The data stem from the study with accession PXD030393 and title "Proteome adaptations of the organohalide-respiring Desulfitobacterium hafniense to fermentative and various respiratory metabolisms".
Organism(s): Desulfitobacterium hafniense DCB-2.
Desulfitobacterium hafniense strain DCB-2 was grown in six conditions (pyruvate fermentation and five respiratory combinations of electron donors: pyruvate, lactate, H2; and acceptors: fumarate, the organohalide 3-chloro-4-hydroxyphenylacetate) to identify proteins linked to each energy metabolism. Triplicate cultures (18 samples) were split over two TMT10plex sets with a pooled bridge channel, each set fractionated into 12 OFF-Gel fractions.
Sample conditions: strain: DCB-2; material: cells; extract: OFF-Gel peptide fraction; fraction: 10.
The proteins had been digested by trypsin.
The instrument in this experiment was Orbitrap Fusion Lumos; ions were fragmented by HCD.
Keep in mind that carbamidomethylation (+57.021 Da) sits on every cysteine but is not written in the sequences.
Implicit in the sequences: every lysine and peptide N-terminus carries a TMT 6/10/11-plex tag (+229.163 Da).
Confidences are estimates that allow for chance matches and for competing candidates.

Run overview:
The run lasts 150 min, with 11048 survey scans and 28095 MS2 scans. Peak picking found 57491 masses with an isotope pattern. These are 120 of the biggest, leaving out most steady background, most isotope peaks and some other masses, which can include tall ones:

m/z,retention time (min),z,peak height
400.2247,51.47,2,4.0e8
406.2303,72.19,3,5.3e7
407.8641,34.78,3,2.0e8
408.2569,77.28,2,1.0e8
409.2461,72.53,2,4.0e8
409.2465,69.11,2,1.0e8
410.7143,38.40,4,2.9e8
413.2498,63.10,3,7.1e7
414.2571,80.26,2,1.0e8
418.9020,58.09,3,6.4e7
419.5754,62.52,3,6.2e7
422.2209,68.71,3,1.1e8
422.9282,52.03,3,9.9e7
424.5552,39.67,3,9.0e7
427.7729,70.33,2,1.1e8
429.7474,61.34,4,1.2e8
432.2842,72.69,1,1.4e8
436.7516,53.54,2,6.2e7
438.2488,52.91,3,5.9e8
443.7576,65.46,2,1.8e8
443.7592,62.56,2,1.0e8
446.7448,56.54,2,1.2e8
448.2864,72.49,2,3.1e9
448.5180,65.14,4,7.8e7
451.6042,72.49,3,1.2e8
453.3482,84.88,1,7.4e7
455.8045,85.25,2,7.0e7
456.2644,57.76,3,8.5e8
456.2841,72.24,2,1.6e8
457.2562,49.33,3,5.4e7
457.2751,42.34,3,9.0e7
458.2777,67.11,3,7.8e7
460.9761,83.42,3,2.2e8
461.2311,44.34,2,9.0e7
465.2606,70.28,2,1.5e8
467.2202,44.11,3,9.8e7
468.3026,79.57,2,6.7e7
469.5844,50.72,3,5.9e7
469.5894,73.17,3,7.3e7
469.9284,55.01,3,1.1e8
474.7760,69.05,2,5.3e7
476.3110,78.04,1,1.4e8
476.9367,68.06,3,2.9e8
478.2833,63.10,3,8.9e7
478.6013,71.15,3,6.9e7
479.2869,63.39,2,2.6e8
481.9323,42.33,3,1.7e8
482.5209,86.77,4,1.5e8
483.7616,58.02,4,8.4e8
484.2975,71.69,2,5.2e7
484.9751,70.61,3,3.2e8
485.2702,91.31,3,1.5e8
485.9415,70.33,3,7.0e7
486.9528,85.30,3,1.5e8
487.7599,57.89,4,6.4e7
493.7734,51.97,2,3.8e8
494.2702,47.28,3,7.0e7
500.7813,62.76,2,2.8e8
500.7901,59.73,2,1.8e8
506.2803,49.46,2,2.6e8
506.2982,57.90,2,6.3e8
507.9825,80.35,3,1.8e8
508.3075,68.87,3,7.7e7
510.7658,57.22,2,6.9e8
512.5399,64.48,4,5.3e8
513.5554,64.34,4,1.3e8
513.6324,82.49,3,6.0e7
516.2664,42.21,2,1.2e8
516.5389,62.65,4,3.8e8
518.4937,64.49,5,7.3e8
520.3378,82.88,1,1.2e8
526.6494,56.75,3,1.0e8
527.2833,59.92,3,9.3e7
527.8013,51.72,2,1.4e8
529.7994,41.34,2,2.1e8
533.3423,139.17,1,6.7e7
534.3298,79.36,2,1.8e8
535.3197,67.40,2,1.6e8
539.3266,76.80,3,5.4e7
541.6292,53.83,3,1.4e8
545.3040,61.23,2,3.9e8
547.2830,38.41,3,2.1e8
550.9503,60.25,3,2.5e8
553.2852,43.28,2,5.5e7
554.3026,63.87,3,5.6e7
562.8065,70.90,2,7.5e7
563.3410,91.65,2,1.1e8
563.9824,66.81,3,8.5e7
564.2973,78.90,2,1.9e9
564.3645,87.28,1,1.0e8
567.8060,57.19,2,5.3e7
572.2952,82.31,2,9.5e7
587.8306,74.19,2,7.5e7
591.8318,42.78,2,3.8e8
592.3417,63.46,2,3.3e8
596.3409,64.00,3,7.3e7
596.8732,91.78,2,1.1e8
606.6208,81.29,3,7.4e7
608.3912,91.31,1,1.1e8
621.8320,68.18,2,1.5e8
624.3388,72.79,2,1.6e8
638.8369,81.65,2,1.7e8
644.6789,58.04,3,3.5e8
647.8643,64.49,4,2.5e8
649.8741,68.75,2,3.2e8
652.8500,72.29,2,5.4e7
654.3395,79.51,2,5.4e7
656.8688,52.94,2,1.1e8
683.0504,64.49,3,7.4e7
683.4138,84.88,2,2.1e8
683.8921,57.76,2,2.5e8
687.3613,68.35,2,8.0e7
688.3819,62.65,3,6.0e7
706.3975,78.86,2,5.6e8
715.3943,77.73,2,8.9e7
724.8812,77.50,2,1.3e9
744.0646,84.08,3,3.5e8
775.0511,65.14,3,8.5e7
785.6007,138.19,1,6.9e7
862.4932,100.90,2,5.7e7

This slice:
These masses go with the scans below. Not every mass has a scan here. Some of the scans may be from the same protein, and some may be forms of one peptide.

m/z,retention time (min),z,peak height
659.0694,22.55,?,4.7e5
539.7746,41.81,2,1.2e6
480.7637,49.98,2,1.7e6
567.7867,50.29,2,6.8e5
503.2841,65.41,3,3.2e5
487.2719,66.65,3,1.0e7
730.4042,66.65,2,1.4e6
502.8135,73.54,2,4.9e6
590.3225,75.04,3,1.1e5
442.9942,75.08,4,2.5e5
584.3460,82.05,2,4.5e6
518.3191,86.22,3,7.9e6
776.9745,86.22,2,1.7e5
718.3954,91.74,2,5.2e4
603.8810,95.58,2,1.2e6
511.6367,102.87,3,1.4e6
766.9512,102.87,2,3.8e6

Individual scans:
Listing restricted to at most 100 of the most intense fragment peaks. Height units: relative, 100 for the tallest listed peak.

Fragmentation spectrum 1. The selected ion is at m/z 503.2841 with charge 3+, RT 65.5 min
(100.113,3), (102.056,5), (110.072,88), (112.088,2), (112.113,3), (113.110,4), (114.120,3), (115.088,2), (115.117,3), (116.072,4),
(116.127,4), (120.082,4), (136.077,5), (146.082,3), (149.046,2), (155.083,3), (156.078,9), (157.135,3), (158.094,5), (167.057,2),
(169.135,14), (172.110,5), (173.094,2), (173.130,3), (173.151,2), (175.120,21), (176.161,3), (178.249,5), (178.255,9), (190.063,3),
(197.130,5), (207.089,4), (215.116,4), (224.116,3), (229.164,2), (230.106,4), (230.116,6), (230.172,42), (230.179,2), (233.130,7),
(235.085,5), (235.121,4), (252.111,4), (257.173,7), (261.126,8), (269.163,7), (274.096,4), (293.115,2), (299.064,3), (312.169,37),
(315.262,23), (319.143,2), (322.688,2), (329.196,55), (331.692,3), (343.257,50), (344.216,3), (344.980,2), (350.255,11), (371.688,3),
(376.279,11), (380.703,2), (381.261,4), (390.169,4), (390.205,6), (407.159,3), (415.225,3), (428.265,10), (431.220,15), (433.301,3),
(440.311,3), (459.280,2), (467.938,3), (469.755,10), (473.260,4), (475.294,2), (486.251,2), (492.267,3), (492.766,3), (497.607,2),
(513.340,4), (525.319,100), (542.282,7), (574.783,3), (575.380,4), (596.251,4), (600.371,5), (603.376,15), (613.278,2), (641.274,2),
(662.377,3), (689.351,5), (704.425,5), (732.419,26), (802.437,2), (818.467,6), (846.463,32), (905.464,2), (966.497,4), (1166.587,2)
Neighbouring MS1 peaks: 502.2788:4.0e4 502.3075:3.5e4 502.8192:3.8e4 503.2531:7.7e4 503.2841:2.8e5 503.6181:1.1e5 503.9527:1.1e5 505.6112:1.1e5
Fragment ions: {"y1+ +R": 175.120, "y3+ +PG": 329.196, "y4+ +V": 428.265, "y5+ +P": 525.319, "y6+ +H": 662.377, "y6++": 331.692, "y8+ +Q(+0.98)N": 905.464, "b1+ +I": 343.257, "b2+ +P": 440.311, "b3+ +Y": 603.376, "b4+ +Q(+0.98)": 732.419, "b5+ +N": 846.463, "b6++ +H": 492.267, "y1-NH3+": 158.094, "y2-NH3+": 215.116, "y3-NH3+": 312.169, "y10-NH3++": 574.783, "b6-NH3+": 966.497, "a1+": 315.262, "a3+": 575.380, "a4+": 704.425, "a5+": 818.467, "parent-NH3+++": 497.607, "internal PG": 155.083, "internal PV-CO": 169.135, "internal PV": 197.130, "internal NH-CO": 224.116, "internal PY-CO": 233.130, "internal HP": 235.121, "internal NH": 252.111, "internal PY": 261.126, "internal YQ(+0.98)": 293.115, "internal PYQ(+0.98)": 390.169, "internal YQ(+0.98)N": 407.159, "internal PYQ(+0.98)NH": 641.274, "immonium H": 110.072, "immonium R-NH3": 112.088, "immonium Y": 136.077, "cleaved tag": 230.172, "b6++ iso1": 492.766}
Assignment: IPYQ(+0.98)NHPVPGR
Confidence: 98%
Source protein: Peptidase M42 family protein (Dhaf_2768, B8FX73)

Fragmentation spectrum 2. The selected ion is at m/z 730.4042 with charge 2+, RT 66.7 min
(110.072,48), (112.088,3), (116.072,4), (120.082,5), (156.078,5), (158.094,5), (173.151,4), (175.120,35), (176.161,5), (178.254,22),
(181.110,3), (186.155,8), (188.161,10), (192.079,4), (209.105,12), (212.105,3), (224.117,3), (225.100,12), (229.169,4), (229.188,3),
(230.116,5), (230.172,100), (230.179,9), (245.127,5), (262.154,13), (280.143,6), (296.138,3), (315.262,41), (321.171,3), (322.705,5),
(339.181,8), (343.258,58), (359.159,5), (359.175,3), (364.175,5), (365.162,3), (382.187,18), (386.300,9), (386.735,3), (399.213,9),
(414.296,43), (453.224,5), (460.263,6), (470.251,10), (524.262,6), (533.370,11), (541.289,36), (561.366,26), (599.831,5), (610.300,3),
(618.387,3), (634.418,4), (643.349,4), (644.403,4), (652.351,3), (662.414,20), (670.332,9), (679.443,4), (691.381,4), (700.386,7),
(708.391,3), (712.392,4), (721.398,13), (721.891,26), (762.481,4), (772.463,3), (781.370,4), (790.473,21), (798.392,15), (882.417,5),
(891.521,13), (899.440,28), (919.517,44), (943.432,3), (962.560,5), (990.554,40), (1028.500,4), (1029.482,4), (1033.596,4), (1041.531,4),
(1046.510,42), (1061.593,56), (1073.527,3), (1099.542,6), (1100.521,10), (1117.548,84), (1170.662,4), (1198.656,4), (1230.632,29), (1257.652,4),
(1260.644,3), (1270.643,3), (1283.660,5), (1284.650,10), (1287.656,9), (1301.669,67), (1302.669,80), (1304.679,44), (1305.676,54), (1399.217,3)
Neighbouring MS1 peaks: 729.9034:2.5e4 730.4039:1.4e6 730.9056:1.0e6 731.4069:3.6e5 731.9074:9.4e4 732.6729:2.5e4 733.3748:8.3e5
Fragment ions: {"y1+ +R": 175.120, "y2+ +S": 262.154, "y3+ +H": 399.213, "y4+ +A": 470.251, "y5+ +A": 541.289, "y6+ +E": 670.332, "y7+ +Q": 798.392, "y8+ +T": 899.440, "y9+ +F": 1046.510, "y10+ +A": 1117.548, "b1+ +L": 343.258, "b2+ +A": 414.296, "b3+ +F": 561.366, "b4+ +T": 662.414, "b5+ +Q": 790.473, "b6+ +E": 919.517, "b7+ +A": 990.554, "b8+ +A": 1061.593, "b9+ +H": 1198.656, "b9++": 599.831, "b10++ +S": 643.349, "y1-NH3+": 158.094, "y2-NH3+": 245.127, "y3-NH3+": 382.187, "y4-NH3+": 453.224, "y5-NH3+": 524.262, "y7-NH3+": 781.370, "y8-NH3+": 882.417, "y9-H2O+": 1028.500, "y9-NH3+": 1029.482, "y10-H2O+": 1099.542, "y10-NH3+": 1100.521, "b4-H2O+": 644.403, "b5-H2O+": 772.463, "a1+": 315.262, "a2+": 386.300, "a3+": 533.370, "a4+": 634.418, "a5+": 762.481, "a6+": 891.521, "a7+": 962.560, "a8+": 1033.596, "a9+": 1170.662, "parent-H2O++": 721.398, "parent-NH3++": 721.891, "internal AH-CO": 181.110, "internal AH": 209.105, "internal TQ-H2O": 212.105, "internal HS": 225.100, "internal TQ": 230.116, "internal AAH": 280.143, "internal AHS": 296.138, "internal TQE": 359.159, "immonium H": 110.072, "immonium R-NH3": 112.088, "immonium F": 120.082, "cleaved tag": 230.172}
Assignment: LAFTQEAAHSR
Confidence: 99%
Source protein: L-aspartate oxidase (Dhaf_0157, B8FZE2)

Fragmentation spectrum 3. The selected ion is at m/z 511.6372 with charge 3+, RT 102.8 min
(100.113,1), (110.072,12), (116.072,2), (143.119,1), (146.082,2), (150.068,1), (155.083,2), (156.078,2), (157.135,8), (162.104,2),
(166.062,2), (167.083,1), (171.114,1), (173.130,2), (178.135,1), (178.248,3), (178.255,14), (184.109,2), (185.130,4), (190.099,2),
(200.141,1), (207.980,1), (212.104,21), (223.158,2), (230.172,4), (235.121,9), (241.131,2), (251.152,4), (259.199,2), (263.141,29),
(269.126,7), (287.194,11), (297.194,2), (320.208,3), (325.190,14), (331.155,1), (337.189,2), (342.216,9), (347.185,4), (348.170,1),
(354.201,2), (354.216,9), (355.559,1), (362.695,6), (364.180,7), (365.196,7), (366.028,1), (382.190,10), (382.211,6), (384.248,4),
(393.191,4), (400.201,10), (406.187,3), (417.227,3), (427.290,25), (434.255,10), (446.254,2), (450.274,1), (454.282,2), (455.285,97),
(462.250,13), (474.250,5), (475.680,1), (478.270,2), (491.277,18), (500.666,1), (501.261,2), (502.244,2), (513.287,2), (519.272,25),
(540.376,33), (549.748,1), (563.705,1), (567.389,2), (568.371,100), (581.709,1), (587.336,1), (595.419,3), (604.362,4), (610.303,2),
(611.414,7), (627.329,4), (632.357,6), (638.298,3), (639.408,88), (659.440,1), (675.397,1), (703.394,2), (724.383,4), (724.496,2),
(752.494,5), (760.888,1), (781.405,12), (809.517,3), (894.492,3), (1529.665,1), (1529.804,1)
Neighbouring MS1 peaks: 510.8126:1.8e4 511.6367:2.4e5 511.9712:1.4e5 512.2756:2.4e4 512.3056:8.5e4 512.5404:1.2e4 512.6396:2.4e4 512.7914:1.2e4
Fragment ions: {"y2+ +PF": 263.141, "y3+ +H": 400.201, "y4+ +I": 513.287, "y5+ +N": 627.329, "y6+ +P": 724.383, "y6++": 362.695, "y7+ +G": 781.405, "y8+ +L": 894.492, "b1+ +G": 287.194, "b2+ +P": 384.248, "b3+ +A": 455.285, "b4+ +I": 568.371, "b5+ +A": 639.408, "b6+ +L": 752.494, "b7+ +G": 809.517, "y3-H2O+": 382.190, "y5-NH3+": 610.303, "b12-H2O++": 675.397, "a1+": 259.199, "a3+": 427.290, "a4+": 540.376, "a5+": 611.414, "a6+": 724.496, "internal LG-CO": 143.119, "internal GP": 155.083, "internal AI-CO": 157.135, "internal LG": 171.114, "internal PN-CO": 184.109, "internal AI": 185.130, "internal PN": 212.104, "internal IH-CO": 223.158, "internal HP": 235.121, "internal IH": 251.152, "internal GPN": 269.126, "internal PNI": 325.190, "internal NIH": 365.196, "internal LGPN": 382.211, "internal PNIH": 462.250, "immonium H": 110.072, "cleaved tag": 230.172}
Assignment: GPAIALGPNIHPF
Confidence: 99%
Source protein: Peptidase M42 family protein (Dhaf_2768, B8FX73)

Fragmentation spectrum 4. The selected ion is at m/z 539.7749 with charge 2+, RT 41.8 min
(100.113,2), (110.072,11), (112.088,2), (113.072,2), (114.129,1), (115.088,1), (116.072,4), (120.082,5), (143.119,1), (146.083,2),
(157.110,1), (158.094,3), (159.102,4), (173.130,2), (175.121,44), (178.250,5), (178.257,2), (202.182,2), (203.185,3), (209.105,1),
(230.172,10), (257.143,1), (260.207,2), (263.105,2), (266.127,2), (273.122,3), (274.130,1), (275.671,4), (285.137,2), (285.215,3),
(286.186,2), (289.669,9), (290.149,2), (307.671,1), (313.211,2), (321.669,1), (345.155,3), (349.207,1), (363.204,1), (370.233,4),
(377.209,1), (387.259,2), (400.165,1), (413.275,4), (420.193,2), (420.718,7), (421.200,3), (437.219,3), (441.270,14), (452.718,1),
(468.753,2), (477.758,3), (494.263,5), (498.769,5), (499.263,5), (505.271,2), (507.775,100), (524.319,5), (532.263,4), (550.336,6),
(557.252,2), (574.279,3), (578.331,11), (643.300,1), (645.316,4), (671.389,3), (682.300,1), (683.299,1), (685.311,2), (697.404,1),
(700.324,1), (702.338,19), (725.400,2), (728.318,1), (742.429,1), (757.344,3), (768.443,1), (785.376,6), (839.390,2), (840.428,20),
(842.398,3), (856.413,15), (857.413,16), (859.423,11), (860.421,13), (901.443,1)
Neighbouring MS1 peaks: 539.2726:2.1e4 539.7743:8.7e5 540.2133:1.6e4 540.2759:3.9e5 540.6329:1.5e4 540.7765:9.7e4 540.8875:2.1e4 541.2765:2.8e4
Fragment ions: {"y1+ +R": 175.121, "y2+ +D": 290.149, "y3+ +F": 437.219, "y4+ +H": 574.279, "y5+ +A": 645.316, "y6+ +G": 702.338, "b1+ +M(+15.99)": 377.209, "b3+ +GA": 505.271, "b4++ +H": 321.669, "b6++ +FD": 452.718, "y1-H2O+": 157.110, "y1-NH3+": 158.094, "y2-NH3+": 273.122, "y3-NH3+": 420.193, "y4-NH3+": 557.252, "y6-NH3+": 685.311, "b2-CH4SO+": 370.233, "b3-CH4SO+": 441.270, "b4-CH4SO+": 578.331, "b5-CH4SO+": 725.400, "b6-CH4SO+": 840.428, "parent-CH4SO++": 507.775, "internal GAH": 266.127, "internal HFD": 400.165, "immonium H": 110.072, "immonium R-NH3": 112.088, "immonium F": 120.082, "cleaved tag": 230.172}
Assignment: M(+15.99)GAHFDR
Confidence: 95%
Source protein: L-aspartate oxidase (Dhaf_0157, B8FZE2)

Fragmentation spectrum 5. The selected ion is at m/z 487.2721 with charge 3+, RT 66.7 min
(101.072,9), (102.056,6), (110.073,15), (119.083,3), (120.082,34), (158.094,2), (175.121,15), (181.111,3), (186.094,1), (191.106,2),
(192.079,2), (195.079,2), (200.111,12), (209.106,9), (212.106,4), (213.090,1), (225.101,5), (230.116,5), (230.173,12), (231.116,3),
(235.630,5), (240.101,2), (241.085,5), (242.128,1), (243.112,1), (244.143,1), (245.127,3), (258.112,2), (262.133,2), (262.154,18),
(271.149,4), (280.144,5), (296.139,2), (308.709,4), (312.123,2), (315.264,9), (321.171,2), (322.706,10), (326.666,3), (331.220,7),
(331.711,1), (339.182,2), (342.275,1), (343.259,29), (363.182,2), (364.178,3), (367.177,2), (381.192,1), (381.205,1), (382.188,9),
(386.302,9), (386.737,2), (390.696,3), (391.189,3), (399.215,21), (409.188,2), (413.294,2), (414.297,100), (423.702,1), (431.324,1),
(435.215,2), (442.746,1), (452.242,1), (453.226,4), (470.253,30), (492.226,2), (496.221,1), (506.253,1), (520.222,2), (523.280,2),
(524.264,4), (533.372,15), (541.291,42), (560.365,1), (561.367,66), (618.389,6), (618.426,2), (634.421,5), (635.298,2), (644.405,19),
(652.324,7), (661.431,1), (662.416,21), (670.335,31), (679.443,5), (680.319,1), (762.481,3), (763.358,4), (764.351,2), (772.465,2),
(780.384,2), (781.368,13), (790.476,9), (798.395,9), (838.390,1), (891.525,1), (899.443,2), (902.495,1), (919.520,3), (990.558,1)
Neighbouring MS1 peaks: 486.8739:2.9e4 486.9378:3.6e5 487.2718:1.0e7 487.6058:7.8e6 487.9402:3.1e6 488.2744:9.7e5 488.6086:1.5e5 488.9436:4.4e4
The same neutral mass as scan 2, in a different charge state and at about the same time. The peaks in common include that scan's y1+, y2+, y3+, y4+, y5+, y6+, y7+ and y8+.
Fragment ions: {"y1+ +R": 175.121, "y2+ +S": 262.154, "y3+ +H": 399.215, "y3++": 200.111, "y4+ +A": 470.253, "y4++": 235.630, "y5+ +A": 541.291, "y5++": 271.149, "y6+ +E": 670.335, "y7+ +Q": 798.395, "y8+ +T": 899.443, "b1+ +L": 343.259, "b2+ +A": 414.297, "b3+ +F": 561.367, "b4+ +T": 662.416, "b5+ +Q": 790.476, "b6+ +E": 919.520, "b7+ +A": 990.558, "y1-NH3+": 158.094, "y2-H2O+": 244.143, "y2-NH3+": 245.127, "y3-H2O+": 381.205, "y3-NH3+": 382.188, "y3-H2O++": 191.106, "y4-H2O+": 452.242, "y4-NH3+": 453.226, "y5-H2O+": 523.280, "y5-NH3+": 524.264, "y6-H2O+": 652.324, "y6-H2O++": 326.666, "y7-H2O+": 780.384, "y7-NH3+": 781.368, "y7-H2O++": 390.696, "y7-NH3++": 391.189, "b4-H2O+": 644.405, "b5-H2O+": 772.465, "b6-NH3+": 902.495, "a1+": 315.264, "a2+": 386.302, "a3+": 533.372, "a4+": 634.421, "a5+": 762.481, "a6+": 891.525, "internal AH-CO": 181.111, "internal AH": 209.106, "internal TQ-H2O": 212.106, "internal HS": 225.101, "internal TQ": 230.116, "internal QE-H2O": 240.101, "internal QE": 258.112, "internal AAH": 280.144, "internal AHS": 296.139, "internal AAHS": 367.177, "internal EAAH": 409.188, "immonium Q": 101.072, "immonium E": 102.056, "immonium H": 110.073, "immonium F": 120.082, "cleaved tag": 230.173}
Assignment: LAFTQEAAHSR
Confidence: 99%
Source protein: L-aspartate oxidase (Dhaf_0157, B8FZE2)

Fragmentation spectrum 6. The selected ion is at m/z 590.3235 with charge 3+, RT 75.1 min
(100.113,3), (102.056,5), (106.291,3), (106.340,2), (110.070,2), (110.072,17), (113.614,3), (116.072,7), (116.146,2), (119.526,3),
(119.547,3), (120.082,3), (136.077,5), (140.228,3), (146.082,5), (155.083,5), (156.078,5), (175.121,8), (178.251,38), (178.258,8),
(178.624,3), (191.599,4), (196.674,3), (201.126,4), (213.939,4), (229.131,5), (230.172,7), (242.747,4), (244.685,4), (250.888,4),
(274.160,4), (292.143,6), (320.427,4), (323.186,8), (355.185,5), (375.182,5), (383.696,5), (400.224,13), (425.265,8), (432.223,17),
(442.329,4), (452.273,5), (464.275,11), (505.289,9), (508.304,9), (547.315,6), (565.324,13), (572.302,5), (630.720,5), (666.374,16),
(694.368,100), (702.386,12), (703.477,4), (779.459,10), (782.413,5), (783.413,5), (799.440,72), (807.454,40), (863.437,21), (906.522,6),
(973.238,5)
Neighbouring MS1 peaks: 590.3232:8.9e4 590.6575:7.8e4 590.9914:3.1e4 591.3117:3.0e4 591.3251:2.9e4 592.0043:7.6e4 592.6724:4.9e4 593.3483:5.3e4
Fragment ions: {"y1+ +R": 175.121, "y3+ +HL": 425.265, "y4+ +M(+15.99)": 572.302, "y5++ +H": 355.185, "y6++ +G": 383.696, "y7+ +P": 863.437, "y7++": 432.223, "b2+ +SF": 464.275, "b3+ +T": 565.324, "b4+ +E": 694.368, "b5+ +L": 807.454, "b6+ +V": 906.522, "y4-CH4SO+": 508.304, "y5-CH4SO++": 323.186, "y6-CH4SO+": 702.386, "y6-NH3++": 375.182, "y7-CH4SO+": 799.440, "y7-CH4SO++": 400.224, "b3-H2O+": 547.315, "a4+": 666.374, "a5+": 779.459, "internal PG": 155.083, "internal PGH": 292.143, "immonium E": 102.056, "immonium H": 110.072, "immonium F": 120.082, "cleaved tag": 230.172}
Assignment: SFTELVPGHM(+15.99)HLR
Confidence: 98%
Source protein: Dihydroxy-acid dehydratase (ilvD, B8FU95)

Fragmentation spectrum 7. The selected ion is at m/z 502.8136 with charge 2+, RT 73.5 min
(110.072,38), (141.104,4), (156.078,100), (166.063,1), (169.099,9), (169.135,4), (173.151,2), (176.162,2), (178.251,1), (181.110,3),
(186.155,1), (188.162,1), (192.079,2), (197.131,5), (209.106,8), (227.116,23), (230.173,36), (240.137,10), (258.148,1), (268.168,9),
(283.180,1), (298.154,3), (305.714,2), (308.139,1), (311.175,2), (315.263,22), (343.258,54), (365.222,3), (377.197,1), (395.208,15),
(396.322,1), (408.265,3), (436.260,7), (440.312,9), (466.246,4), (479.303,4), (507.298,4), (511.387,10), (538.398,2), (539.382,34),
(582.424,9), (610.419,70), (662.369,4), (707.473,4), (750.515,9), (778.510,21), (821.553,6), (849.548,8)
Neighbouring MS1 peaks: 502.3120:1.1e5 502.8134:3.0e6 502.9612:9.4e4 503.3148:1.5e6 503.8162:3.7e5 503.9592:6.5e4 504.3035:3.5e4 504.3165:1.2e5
Fragment ions: {"y1+ +H": 156.078, "y2+ +A": 227.116, "y3+ +A": 298.154, "y4+ +P": 395.208, "y5+ +A": 466.246, "y7+ +PV": 662.369, "b1+ +L": 343.258, "b2+ +P": 440.312, "b3+ +V": 539.382, "b4+ +A": 610.419, "b5+ +P": 707.473, "b6+ +A": 778.510, "b7+ +A": 849.548, "y2-H2O+": 209.106, "y4-H2O+": 377.197, "a1+": 315.263, "a3+": 511.387, "a4+": 582.424, "a6+": 750.515, "a7+": 821.553, "internal AP-CO": 141.104, "internal AP": 169.099, "internal PV-CO": 169.135, "internal PV": 197.131, "internal APA": 240.137, "internal PVA": 268.168, "internal APAA": 311.175, "internal PVAP": 365.222, "internal PVAPA": 436.260, "internal PVAPAA": 507.298, "immonium H": 110.072, "cleaved tag": 230.173}
Assignment: LPVAPAAH
Confidence: 99%
Source protein: L-aspartate oxidase (Dhaf_0157, B8FZE2)

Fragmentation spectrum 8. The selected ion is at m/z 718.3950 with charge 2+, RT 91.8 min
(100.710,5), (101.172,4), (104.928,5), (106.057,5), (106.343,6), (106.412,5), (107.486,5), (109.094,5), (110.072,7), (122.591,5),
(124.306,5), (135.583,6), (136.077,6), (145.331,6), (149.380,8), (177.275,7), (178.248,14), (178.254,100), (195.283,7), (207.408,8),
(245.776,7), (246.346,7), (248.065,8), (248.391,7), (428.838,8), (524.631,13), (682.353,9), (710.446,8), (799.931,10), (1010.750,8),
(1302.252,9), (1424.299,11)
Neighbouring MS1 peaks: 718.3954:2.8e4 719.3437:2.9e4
Fragment ions: -
Assignment: not identified

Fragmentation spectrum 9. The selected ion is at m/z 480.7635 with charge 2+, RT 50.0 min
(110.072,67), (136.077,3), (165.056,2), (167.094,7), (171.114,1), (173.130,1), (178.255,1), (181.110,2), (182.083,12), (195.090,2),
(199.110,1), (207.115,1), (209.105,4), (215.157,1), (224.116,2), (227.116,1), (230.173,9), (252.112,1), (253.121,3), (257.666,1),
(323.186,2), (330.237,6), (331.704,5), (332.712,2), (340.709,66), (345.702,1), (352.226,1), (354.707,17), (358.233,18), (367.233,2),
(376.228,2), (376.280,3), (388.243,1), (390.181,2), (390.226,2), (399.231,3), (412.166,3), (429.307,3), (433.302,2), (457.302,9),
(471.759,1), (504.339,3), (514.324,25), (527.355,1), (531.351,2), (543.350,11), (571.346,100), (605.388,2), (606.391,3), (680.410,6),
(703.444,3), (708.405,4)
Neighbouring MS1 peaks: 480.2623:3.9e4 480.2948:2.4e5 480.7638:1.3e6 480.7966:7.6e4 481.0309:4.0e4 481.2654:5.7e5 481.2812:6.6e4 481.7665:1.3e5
Fragment ions: {"y1+ +Y": 182.083, "y2+ +A": 253.121, "y3+ +H": 390.181, "b1+ +Q": 358.233, "b2+ +V": 457.302, "b3+ +G": 514.324, "b4+ +G": 571.346, "b5+ +H": 708.405, "b5++": 354.707, "b6++ +A": 390.226, "b5-H2O++": 345.702, "a1+": 330.237, "a2+": 429.307, "a4+": 543.350, "a5+": 680.410, "parent-H2O++": 471.759, "internal GH-CO": 167.094, "internal HA-CO": 181.110, "internal GH": 195.090, "internal HA": 209.105, "internal GGH": 252.112, "immonium H": 110.072, "immonium Y": 136.077, "cleaved tag": 230.173}
Assignment: QVGGHAY
Confidence: 98%
Source protein: Iron-sulfur cluster binding protein (Dhaf_3260, B8G1M6)

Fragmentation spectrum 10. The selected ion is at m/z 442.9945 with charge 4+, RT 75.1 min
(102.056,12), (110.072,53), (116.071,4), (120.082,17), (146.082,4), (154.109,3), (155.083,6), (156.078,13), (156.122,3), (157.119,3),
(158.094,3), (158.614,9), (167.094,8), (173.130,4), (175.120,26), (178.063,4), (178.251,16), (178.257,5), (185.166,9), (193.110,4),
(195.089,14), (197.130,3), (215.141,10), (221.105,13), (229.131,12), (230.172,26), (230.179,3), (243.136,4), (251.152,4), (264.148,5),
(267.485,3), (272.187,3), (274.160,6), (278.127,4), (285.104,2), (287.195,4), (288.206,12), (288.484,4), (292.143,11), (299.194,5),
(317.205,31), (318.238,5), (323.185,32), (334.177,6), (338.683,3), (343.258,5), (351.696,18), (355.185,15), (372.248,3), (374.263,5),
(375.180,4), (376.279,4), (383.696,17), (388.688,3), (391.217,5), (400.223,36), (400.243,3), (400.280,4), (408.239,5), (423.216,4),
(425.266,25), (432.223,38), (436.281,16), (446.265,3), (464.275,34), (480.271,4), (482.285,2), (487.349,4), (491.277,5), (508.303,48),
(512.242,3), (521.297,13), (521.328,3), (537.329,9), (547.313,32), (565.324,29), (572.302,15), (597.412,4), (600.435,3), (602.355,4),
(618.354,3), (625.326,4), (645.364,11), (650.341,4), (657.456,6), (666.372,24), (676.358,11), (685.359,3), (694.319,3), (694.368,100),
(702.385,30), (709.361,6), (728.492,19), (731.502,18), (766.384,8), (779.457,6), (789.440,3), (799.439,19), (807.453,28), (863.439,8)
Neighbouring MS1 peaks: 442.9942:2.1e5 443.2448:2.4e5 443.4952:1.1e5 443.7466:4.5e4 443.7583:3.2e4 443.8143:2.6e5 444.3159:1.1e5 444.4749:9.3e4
The same neutral mass as scan 6, in a different charge state and at about the same time. Recurring here: scan 6's b5+, y1+, y3+, y4+, y5++, y6++, y7+ and y7++.
Fragment ions: {"y1+ +R": 175.120, "y2+ +L": 288.206, "y3+ +H": 425.266, "y4+ +M(+15.99)": 572.302, "y5+ +H": 709.361, "y5++": 355.185, "y6+ +G": 766.384, "y6++": 383.696, "y7+ +P": 863.439, "y7++": 432.223, "y7+++": 288.484, "b1+ +S": 317.205, "b2+ +F": 464.275, "b3+ +T": 565.324, "b4+ +E": 694.368, "b5+ +L": 807.453, "y1-NH3+": 158.094, "y3-NH3+": 408.239, "y4-CH4SO+": 508.303, "y5-CH4SO+": 645.364, "y5-CH4SO++": 323.185, "y6-CH4SO+": 702.385, "y6-CH4SO++": 351.696, "y6-NH3++": 375.180, "y7-CH4SO+": 799.439, "y7-CH4SO++": 400.223, "b2-H2O+": 446.265, "b3-H2O+": 547.313, "b4-H2O+": 676.358, "b5-H2O+": 789.440, "a2+": 436.281, "a3+": 537.329, "a4+": 666.372, "a5+": 779.457, "internal PG": 155.083, "internal GH-CO": 167.094, "internal GH": 195.089, "internal VP": 197.130, "internal EL-CO": 215.141, "internal EL": 243.136, "internal HL": 251.152, "internal HM(+15.99)": 285.104, "internal PGH": 292.143, "immonium E": 102.056, "immonium H": 110.072, "immonium F": 120.082, "cleaved tag": 230.172}
Assignment: SFTELVPGHM(+15.99)HLR
Confidence: 99%
Source protein: Dihydroxy-acid dehydratase (ilvD, B8FU95)

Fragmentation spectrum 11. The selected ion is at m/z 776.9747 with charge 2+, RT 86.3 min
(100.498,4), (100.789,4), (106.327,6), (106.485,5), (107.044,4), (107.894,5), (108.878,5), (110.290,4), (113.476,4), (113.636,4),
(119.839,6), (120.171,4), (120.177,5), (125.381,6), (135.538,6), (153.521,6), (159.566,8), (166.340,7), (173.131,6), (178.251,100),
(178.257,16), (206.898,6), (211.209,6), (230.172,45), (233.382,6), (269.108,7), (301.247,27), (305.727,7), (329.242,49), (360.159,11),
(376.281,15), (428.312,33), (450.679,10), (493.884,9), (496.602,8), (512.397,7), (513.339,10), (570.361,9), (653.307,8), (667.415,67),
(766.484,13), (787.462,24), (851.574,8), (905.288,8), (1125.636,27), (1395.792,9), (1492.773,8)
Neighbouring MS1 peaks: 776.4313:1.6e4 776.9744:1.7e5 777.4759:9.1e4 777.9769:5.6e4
Fragment ions: {"y1+ +K": 376.281, "y2+ +H": 513.339, "y3+ +G": 570.361, "y4+ +P": 667.415, "y5+ +V": 766.484, "y8+ +PFD": 1125.636, "b1+ +V": 329.242, "b2+ +V": 428.312, "b5+ +PFD": 787.462, "a1+": 301.247, "internal PFD": 360.159, "cleaved tag": 230.172}
Assignment: VVPFDVPGHK
Confidence: 99%
Source protein: Orn/Lys/Arg decarboxylase major region (Dhaf_0181, B8FZG6)

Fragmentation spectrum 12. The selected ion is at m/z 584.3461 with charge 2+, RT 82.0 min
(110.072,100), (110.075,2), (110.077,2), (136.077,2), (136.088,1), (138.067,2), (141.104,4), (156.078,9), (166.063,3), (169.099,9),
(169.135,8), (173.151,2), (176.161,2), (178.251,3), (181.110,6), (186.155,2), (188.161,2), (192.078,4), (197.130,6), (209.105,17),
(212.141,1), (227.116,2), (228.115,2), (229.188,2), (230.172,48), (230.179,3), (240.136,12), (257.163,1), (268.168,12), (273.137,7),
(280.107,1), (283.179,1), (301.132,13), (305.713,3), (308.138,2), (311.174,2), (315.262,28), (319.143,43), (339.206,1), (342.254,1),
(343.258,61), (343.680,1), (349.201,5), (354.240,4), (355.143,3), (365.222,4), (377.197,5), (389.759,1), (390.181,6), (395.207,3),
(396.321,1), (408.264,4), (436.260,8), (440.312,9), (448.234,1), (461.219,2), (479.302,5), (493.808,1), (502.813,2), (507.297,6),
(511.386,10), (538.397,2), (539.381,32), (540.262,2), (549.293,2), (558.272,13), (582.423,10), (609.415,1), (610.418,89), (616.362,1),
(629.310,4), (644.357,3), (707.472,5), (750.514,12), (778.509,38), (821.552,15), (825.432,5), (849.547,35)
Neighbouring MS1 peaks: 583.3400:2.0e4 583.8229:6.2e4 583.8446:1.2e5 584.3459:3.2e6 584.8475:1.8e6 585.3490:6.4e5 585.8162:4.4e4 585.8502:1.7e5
Against scan 7, this peptide measures about 163.06 Da heavier. Shared peaks include that scan's b1+, b2+, b3+, b4+, b5+, b6+ and b7+. Shifted by that mass: scan 7's y1+ to 319.143 (y2+ here), y2+ to 390.181 (y3+ here), y3+ to 461.219 (y4+ here), y4+ to 558.272 (y5+ here), y5+ to 629.310 (y6+ here).
Fragment ions: {"y2+ +HY": 319.143, "y3+ +A": 390.181, "y4+ +A": 461.219, "y5+ +P": 558.272, "y6+ +A": 629.310, "y8+ +PV": 825.432, "b1+ +L": 343.258, "b2+ +P": 440.312, "b3+ +V": 539.381, "b4+ +A": 610.418, "b5+ +P": 707.472, "b6+ +A": 778.509, "b7+ +A": 849.547, "b8++ +H": 493.808, "y2-H2O+": 301.132, "a1+": 315.262, "a3+": 511.386, "a4+": 582.423, "a6+": 750.514, "a7+": 821.552, "internal AP-CO": 141.104, "internal AP": 169.099, "internal PV-CO": 169.135, "internal AH-CO": 181.110, "internal PV": 197.130, "internal AH": 209.105, "internal APA": 240.136, "internal PVA": 268.168, "internal APAA": 311.174, "internal VAPA": 339.206, "internal PVAP": 365.222, "internal PAAH": 377.197, "internal PVAPA": 436.260, "internal PVAPAA": 507.297, "immonium H": 110.072, "immonium Y": 136.077, "cleaved tag": 230.172}
Assignment: LPVAPAAHY
Confidence: 99%
Source protein: L-aspartate oxidase (Dhaf_0157, B8FZE2)

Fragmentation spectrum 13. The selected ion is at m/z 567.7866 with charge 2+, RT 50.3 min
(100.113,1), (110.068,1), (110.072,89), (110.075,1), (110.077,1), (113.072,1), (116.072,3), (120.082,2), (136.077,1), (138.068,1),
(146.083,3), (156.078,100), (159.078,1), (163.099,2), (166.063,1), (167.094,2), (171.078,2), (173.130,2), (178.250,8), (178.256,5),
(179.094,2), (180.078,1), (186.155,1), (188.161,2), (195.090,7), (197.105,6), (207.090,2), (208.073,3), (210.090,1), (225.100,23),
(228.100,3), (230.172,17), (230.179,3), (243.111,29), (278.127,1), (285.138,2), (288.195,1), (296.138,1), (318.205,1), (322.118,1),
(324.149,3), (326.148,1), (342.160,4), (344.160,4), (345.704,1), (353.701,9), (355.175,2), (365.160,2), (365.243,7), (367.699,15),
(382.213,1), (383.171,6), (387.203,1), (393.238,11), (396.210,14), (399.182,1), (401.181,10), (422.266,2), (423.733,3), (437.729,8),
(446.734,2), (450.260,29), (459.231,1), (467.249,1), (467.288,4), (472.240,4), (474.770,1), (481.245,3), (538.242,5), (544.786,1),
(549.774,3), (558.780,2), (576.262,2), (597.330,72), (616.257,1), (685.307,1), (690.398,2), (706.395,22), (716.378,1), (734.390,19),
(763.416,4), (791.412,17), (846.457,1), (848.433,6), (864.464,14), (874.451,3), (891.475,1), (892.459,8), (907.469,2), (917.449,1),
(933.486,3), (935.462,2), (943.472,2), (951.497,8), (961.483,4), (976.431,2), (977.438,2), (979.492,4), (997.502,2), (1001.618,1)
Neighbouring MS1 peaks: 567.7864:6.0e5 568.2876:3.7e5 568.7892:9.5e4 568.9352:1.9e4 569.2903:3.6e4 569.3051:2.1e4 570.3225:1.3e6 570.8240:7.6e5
Fragment ions: {"y1+ +H": 156.078, "y2+ +S": 243.111, "y3+ +T": 344.160, "y4+ +G": 401.181, "y5+ +H": 538.242, "y6+ +F": 685.307, "b1+ +Y": 393.238, "b2+ +G": 450.260, "b3+ +F": 597.330, "b4+ +H": 734.390, "b4++": 367.699, "b5+ +G": 791.412, "b5++": 396.210, "b6+ +T": 892.459, "b6++": 446.734, "b7+ +S": 979.492, "y1-H2O+": 138.068, "y2-H2O+": 225.100, "y3-H2O+": 326.148, "y4-H2O+": 383.171, "b4-H2O+": 716.378, "b5-H2O++": 387.203, "b6-H2O+": 874.451, "b6-H2O++": 437.729, "b7-H2O+": 961.483, "b7-H2O++": 481.245, "a1+": 365.243, "a2+": 422.266, "a4+": 706.395, "a5+": 763.416, "a6+": 864.464, "a7+": 951.497, "parent-H2O++": 558.780, "internal GT": 159.078, "internal HG-CO": 167.094, "internal HG": 195.090, "internal HGT-H2O": 278.127, "internal FH": 285.138, "internal HGT": 296.138, "internal GFH": 342.160, "internal GFHG": 399.182, "immonium H": 110.072, "immonium F": 120.082, "immonium Y": 136.077, "cleaved tag": 230.172}
Assignment: YGFHGTSH
Confidence: 99%
Source protein: Acetate kinase (ackA, B8FRT2)

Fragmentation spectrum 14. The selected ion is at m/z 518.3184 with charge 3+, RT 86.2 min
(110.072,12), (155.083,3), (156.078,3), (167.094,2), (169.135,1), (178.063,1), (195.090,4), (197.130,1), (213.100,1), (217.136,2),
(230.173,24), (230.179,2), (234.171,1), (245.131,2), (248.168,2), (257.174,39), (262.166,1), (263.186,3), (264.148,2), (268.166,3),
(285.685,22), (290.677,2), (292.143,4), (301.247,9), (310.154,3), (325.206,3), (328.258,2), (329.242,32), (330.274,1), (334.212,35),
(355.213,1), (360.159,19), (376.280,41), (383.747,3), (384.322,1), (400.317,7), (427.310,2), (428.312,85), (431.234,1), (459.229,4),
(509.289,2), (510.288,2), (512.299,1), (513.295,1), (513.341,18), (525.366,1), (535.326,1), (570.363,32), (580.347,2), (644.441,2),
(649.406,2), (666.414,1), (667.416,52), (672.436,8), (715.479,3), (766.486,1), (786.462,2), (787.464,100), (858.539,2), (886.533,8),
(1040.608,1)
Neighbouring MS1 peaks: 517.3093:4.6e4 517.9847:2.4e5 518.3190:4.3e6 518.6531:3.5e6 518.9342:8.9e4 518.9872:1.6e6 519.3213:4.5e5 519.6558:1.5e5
The same neutral mass as scan 11, in a different charge state and at about the same time. Shared peaks include scan 11's b1+, b2+, b5+, y1+, y2+, y3+, y4+ and y5+.
Fragment ions: {"y1+ +K": 376.280, "y2+ +H": 513.341, "y2++": 257.174, "y3+ +G": 570.363, "y3++": 285.685, "y4+ +P": 667.416, "y4++": 334.212, "y5+ +V": 766.486, "y5++": 383.747, "b1+ +V": 329.242, "b2+ +V": 428.312, "b3+ +P": 525.366, "b4+ +F": 672.436, "b5+ +D": 787.464, "b6+ +V": 886.533, "b8+ +PG": 1040.608, "y4-H2O+": 649.406, "a1+": 301.247, "a2+": 400.317, "a4+": 644.441, "a6+": 858.539, "internal PG": 155.083, "internal GH-CO": 167.094, "internal VP-CO": 169.135, "internal GH": 195.090, "internal VP": 197.130, "internal PF-CO": 217.136, "internal PF": 245.131, "internal PGH": 292.143, "internal PFD": 360.159, "internal VPFD": 459.229, "immonium H": 110.072, "cleaved tag": 230.173}
Assignment: VVPFDVPGHK
Confidence: 99%
Source protein: Orn/Lys/Arg decarboxylase major region (Dhaf_0181, B8FZG6)

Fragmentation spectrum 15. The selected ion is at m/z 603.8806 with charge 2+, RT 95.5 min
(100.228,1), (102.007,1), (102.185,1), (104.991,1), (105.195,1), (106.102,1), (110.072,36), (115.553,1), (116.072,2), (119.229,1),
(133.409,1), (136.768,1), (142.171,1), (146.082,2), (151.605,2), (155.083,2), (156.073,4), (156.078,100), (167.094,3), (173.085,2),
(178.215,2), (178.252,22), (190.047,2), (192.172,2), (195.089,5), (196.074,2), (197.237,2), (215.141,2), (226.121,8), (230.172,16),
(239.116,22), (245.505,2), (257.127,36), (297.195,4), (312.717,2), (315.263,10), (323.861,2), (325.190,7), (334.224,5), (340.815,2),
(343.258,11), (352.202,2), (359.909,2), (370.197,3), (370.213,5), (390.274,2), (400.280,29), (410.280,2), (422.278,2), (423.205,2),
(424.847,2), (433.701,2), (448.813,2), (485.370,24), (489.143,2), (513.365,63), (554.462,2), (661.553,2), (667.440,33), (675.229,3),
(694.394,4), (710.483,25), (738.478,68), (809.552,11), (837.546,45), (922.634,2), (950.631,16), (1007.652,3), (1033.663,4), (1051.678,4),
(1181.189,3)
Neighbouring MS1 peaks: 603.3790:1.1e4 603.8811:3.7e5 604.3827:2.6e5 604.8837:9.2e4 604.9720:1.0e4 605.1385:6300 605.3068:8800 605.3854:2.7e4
Fragment ions: {"y1+ +H": 156.078, "y2+ +T": 257.127, "y3+ +L": 370.213, "y7+": 694.394, "b1+ +I": 343.258, "b2+ +G": 400.280, "b3+ +L": 513.365, "b5+ +PG": 667.440, "b6+ +A": 738.478, "b7+ +V": 837.546, "b8+ +L": 950.631, "b9+ +T": 1051.678, "y2-H2O+": 239.116, "y3-H2O+": 352.202, "b9-H2O+": 1033.663, "a1+": 315.263, "a3+": 485.370, "a6+": 710.483, "a7+": 809.552, "a8+": 922.634, "internal PG": 155.083, "internal LT": 215.141, "internal PGA": 226.121, "internal GLPG": 325.190, "immonium H": 110.072, "cleaved tag": 230.172}
Assignment: IGLPGAVLTH
Confidence: 99%
Source protein: Acetate kinase (ackA, B8FRT2)

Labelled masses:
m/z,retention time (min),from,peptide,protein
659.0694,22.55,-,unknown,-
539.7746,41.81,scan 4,M(+15.99)GAHFDR,L-aspartate oxidase (B8FZE2)
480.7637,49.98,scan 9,QVGGHAY,Iron-sulfur cluster binding protein (B8G1M6)
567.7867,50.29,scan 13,YGFHGTSH,ackA
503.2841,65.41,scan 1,IPYQ(+0.98)NHPVPGR,Peptidase M42 family protein (B8FX73)
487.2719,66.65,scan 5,LAFTQEAAHSR,L-aspartate oxidase (B8FZE2)
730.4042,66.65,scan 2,LAFTQEAAHSR,L-aspartate oxidase (B8FZE2)
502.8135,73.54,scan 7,LPVAPAAH,L-aspartate oxidase (B8FZE2)
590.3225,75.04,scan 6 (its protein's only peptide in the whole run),SFTELVPGHM(+15.99)HLR,ilvD (rests on one peptide)
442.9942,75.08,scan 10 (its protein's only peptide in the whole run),SFTELVPGHM(+15.99)HLR,ilvD (rests on one peptide)
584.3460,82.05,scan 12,LPVAPAAHY,L-aspartate oxidase (B8FZE2)
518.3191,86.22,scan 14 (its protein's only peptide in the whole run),VVPFDVPGHK,Orn/Lys/Arg decarboxylase major region (B8FZG6) (rests on one peptide)
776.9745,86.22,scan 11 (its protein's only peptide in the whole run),VVPFDVPGHK,Orn/Lys/Arg decarboxylase major region (B8FZG6) (rests on one peptide)
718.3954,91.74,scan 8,unknown,-
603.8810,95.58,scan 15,IGLPGAVLTH,ackA
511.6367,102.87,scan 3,GPAIALGPNIHPF,Peptidase M42 family protein (B8FX73)
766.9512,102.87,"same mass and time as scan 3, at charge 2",GPAIALGPNIHPF,Peptidase M42 family protein (B8FX73)

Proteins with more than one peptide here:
- Scans 1 and 3: 2 peptides of Peptidase M42 family protein (Dhaf_2768, B8FX73). These scans cover residues 254-266 and 280-290 of its 353 residues.
- Scans 2, 4, 5, 7 and 12: 4 peptides of L-aspartate oxidase (Dhaf_0157, B8FZE2). These scans cover residues 109-115, 120-130 and 339-347 of its 541 residues.
- Scans 13 and 15: 2 peptides of Acetate kinase (ackA, B8FRT2). These scans cover residues 34-43 and 177-184 of its 399 residues.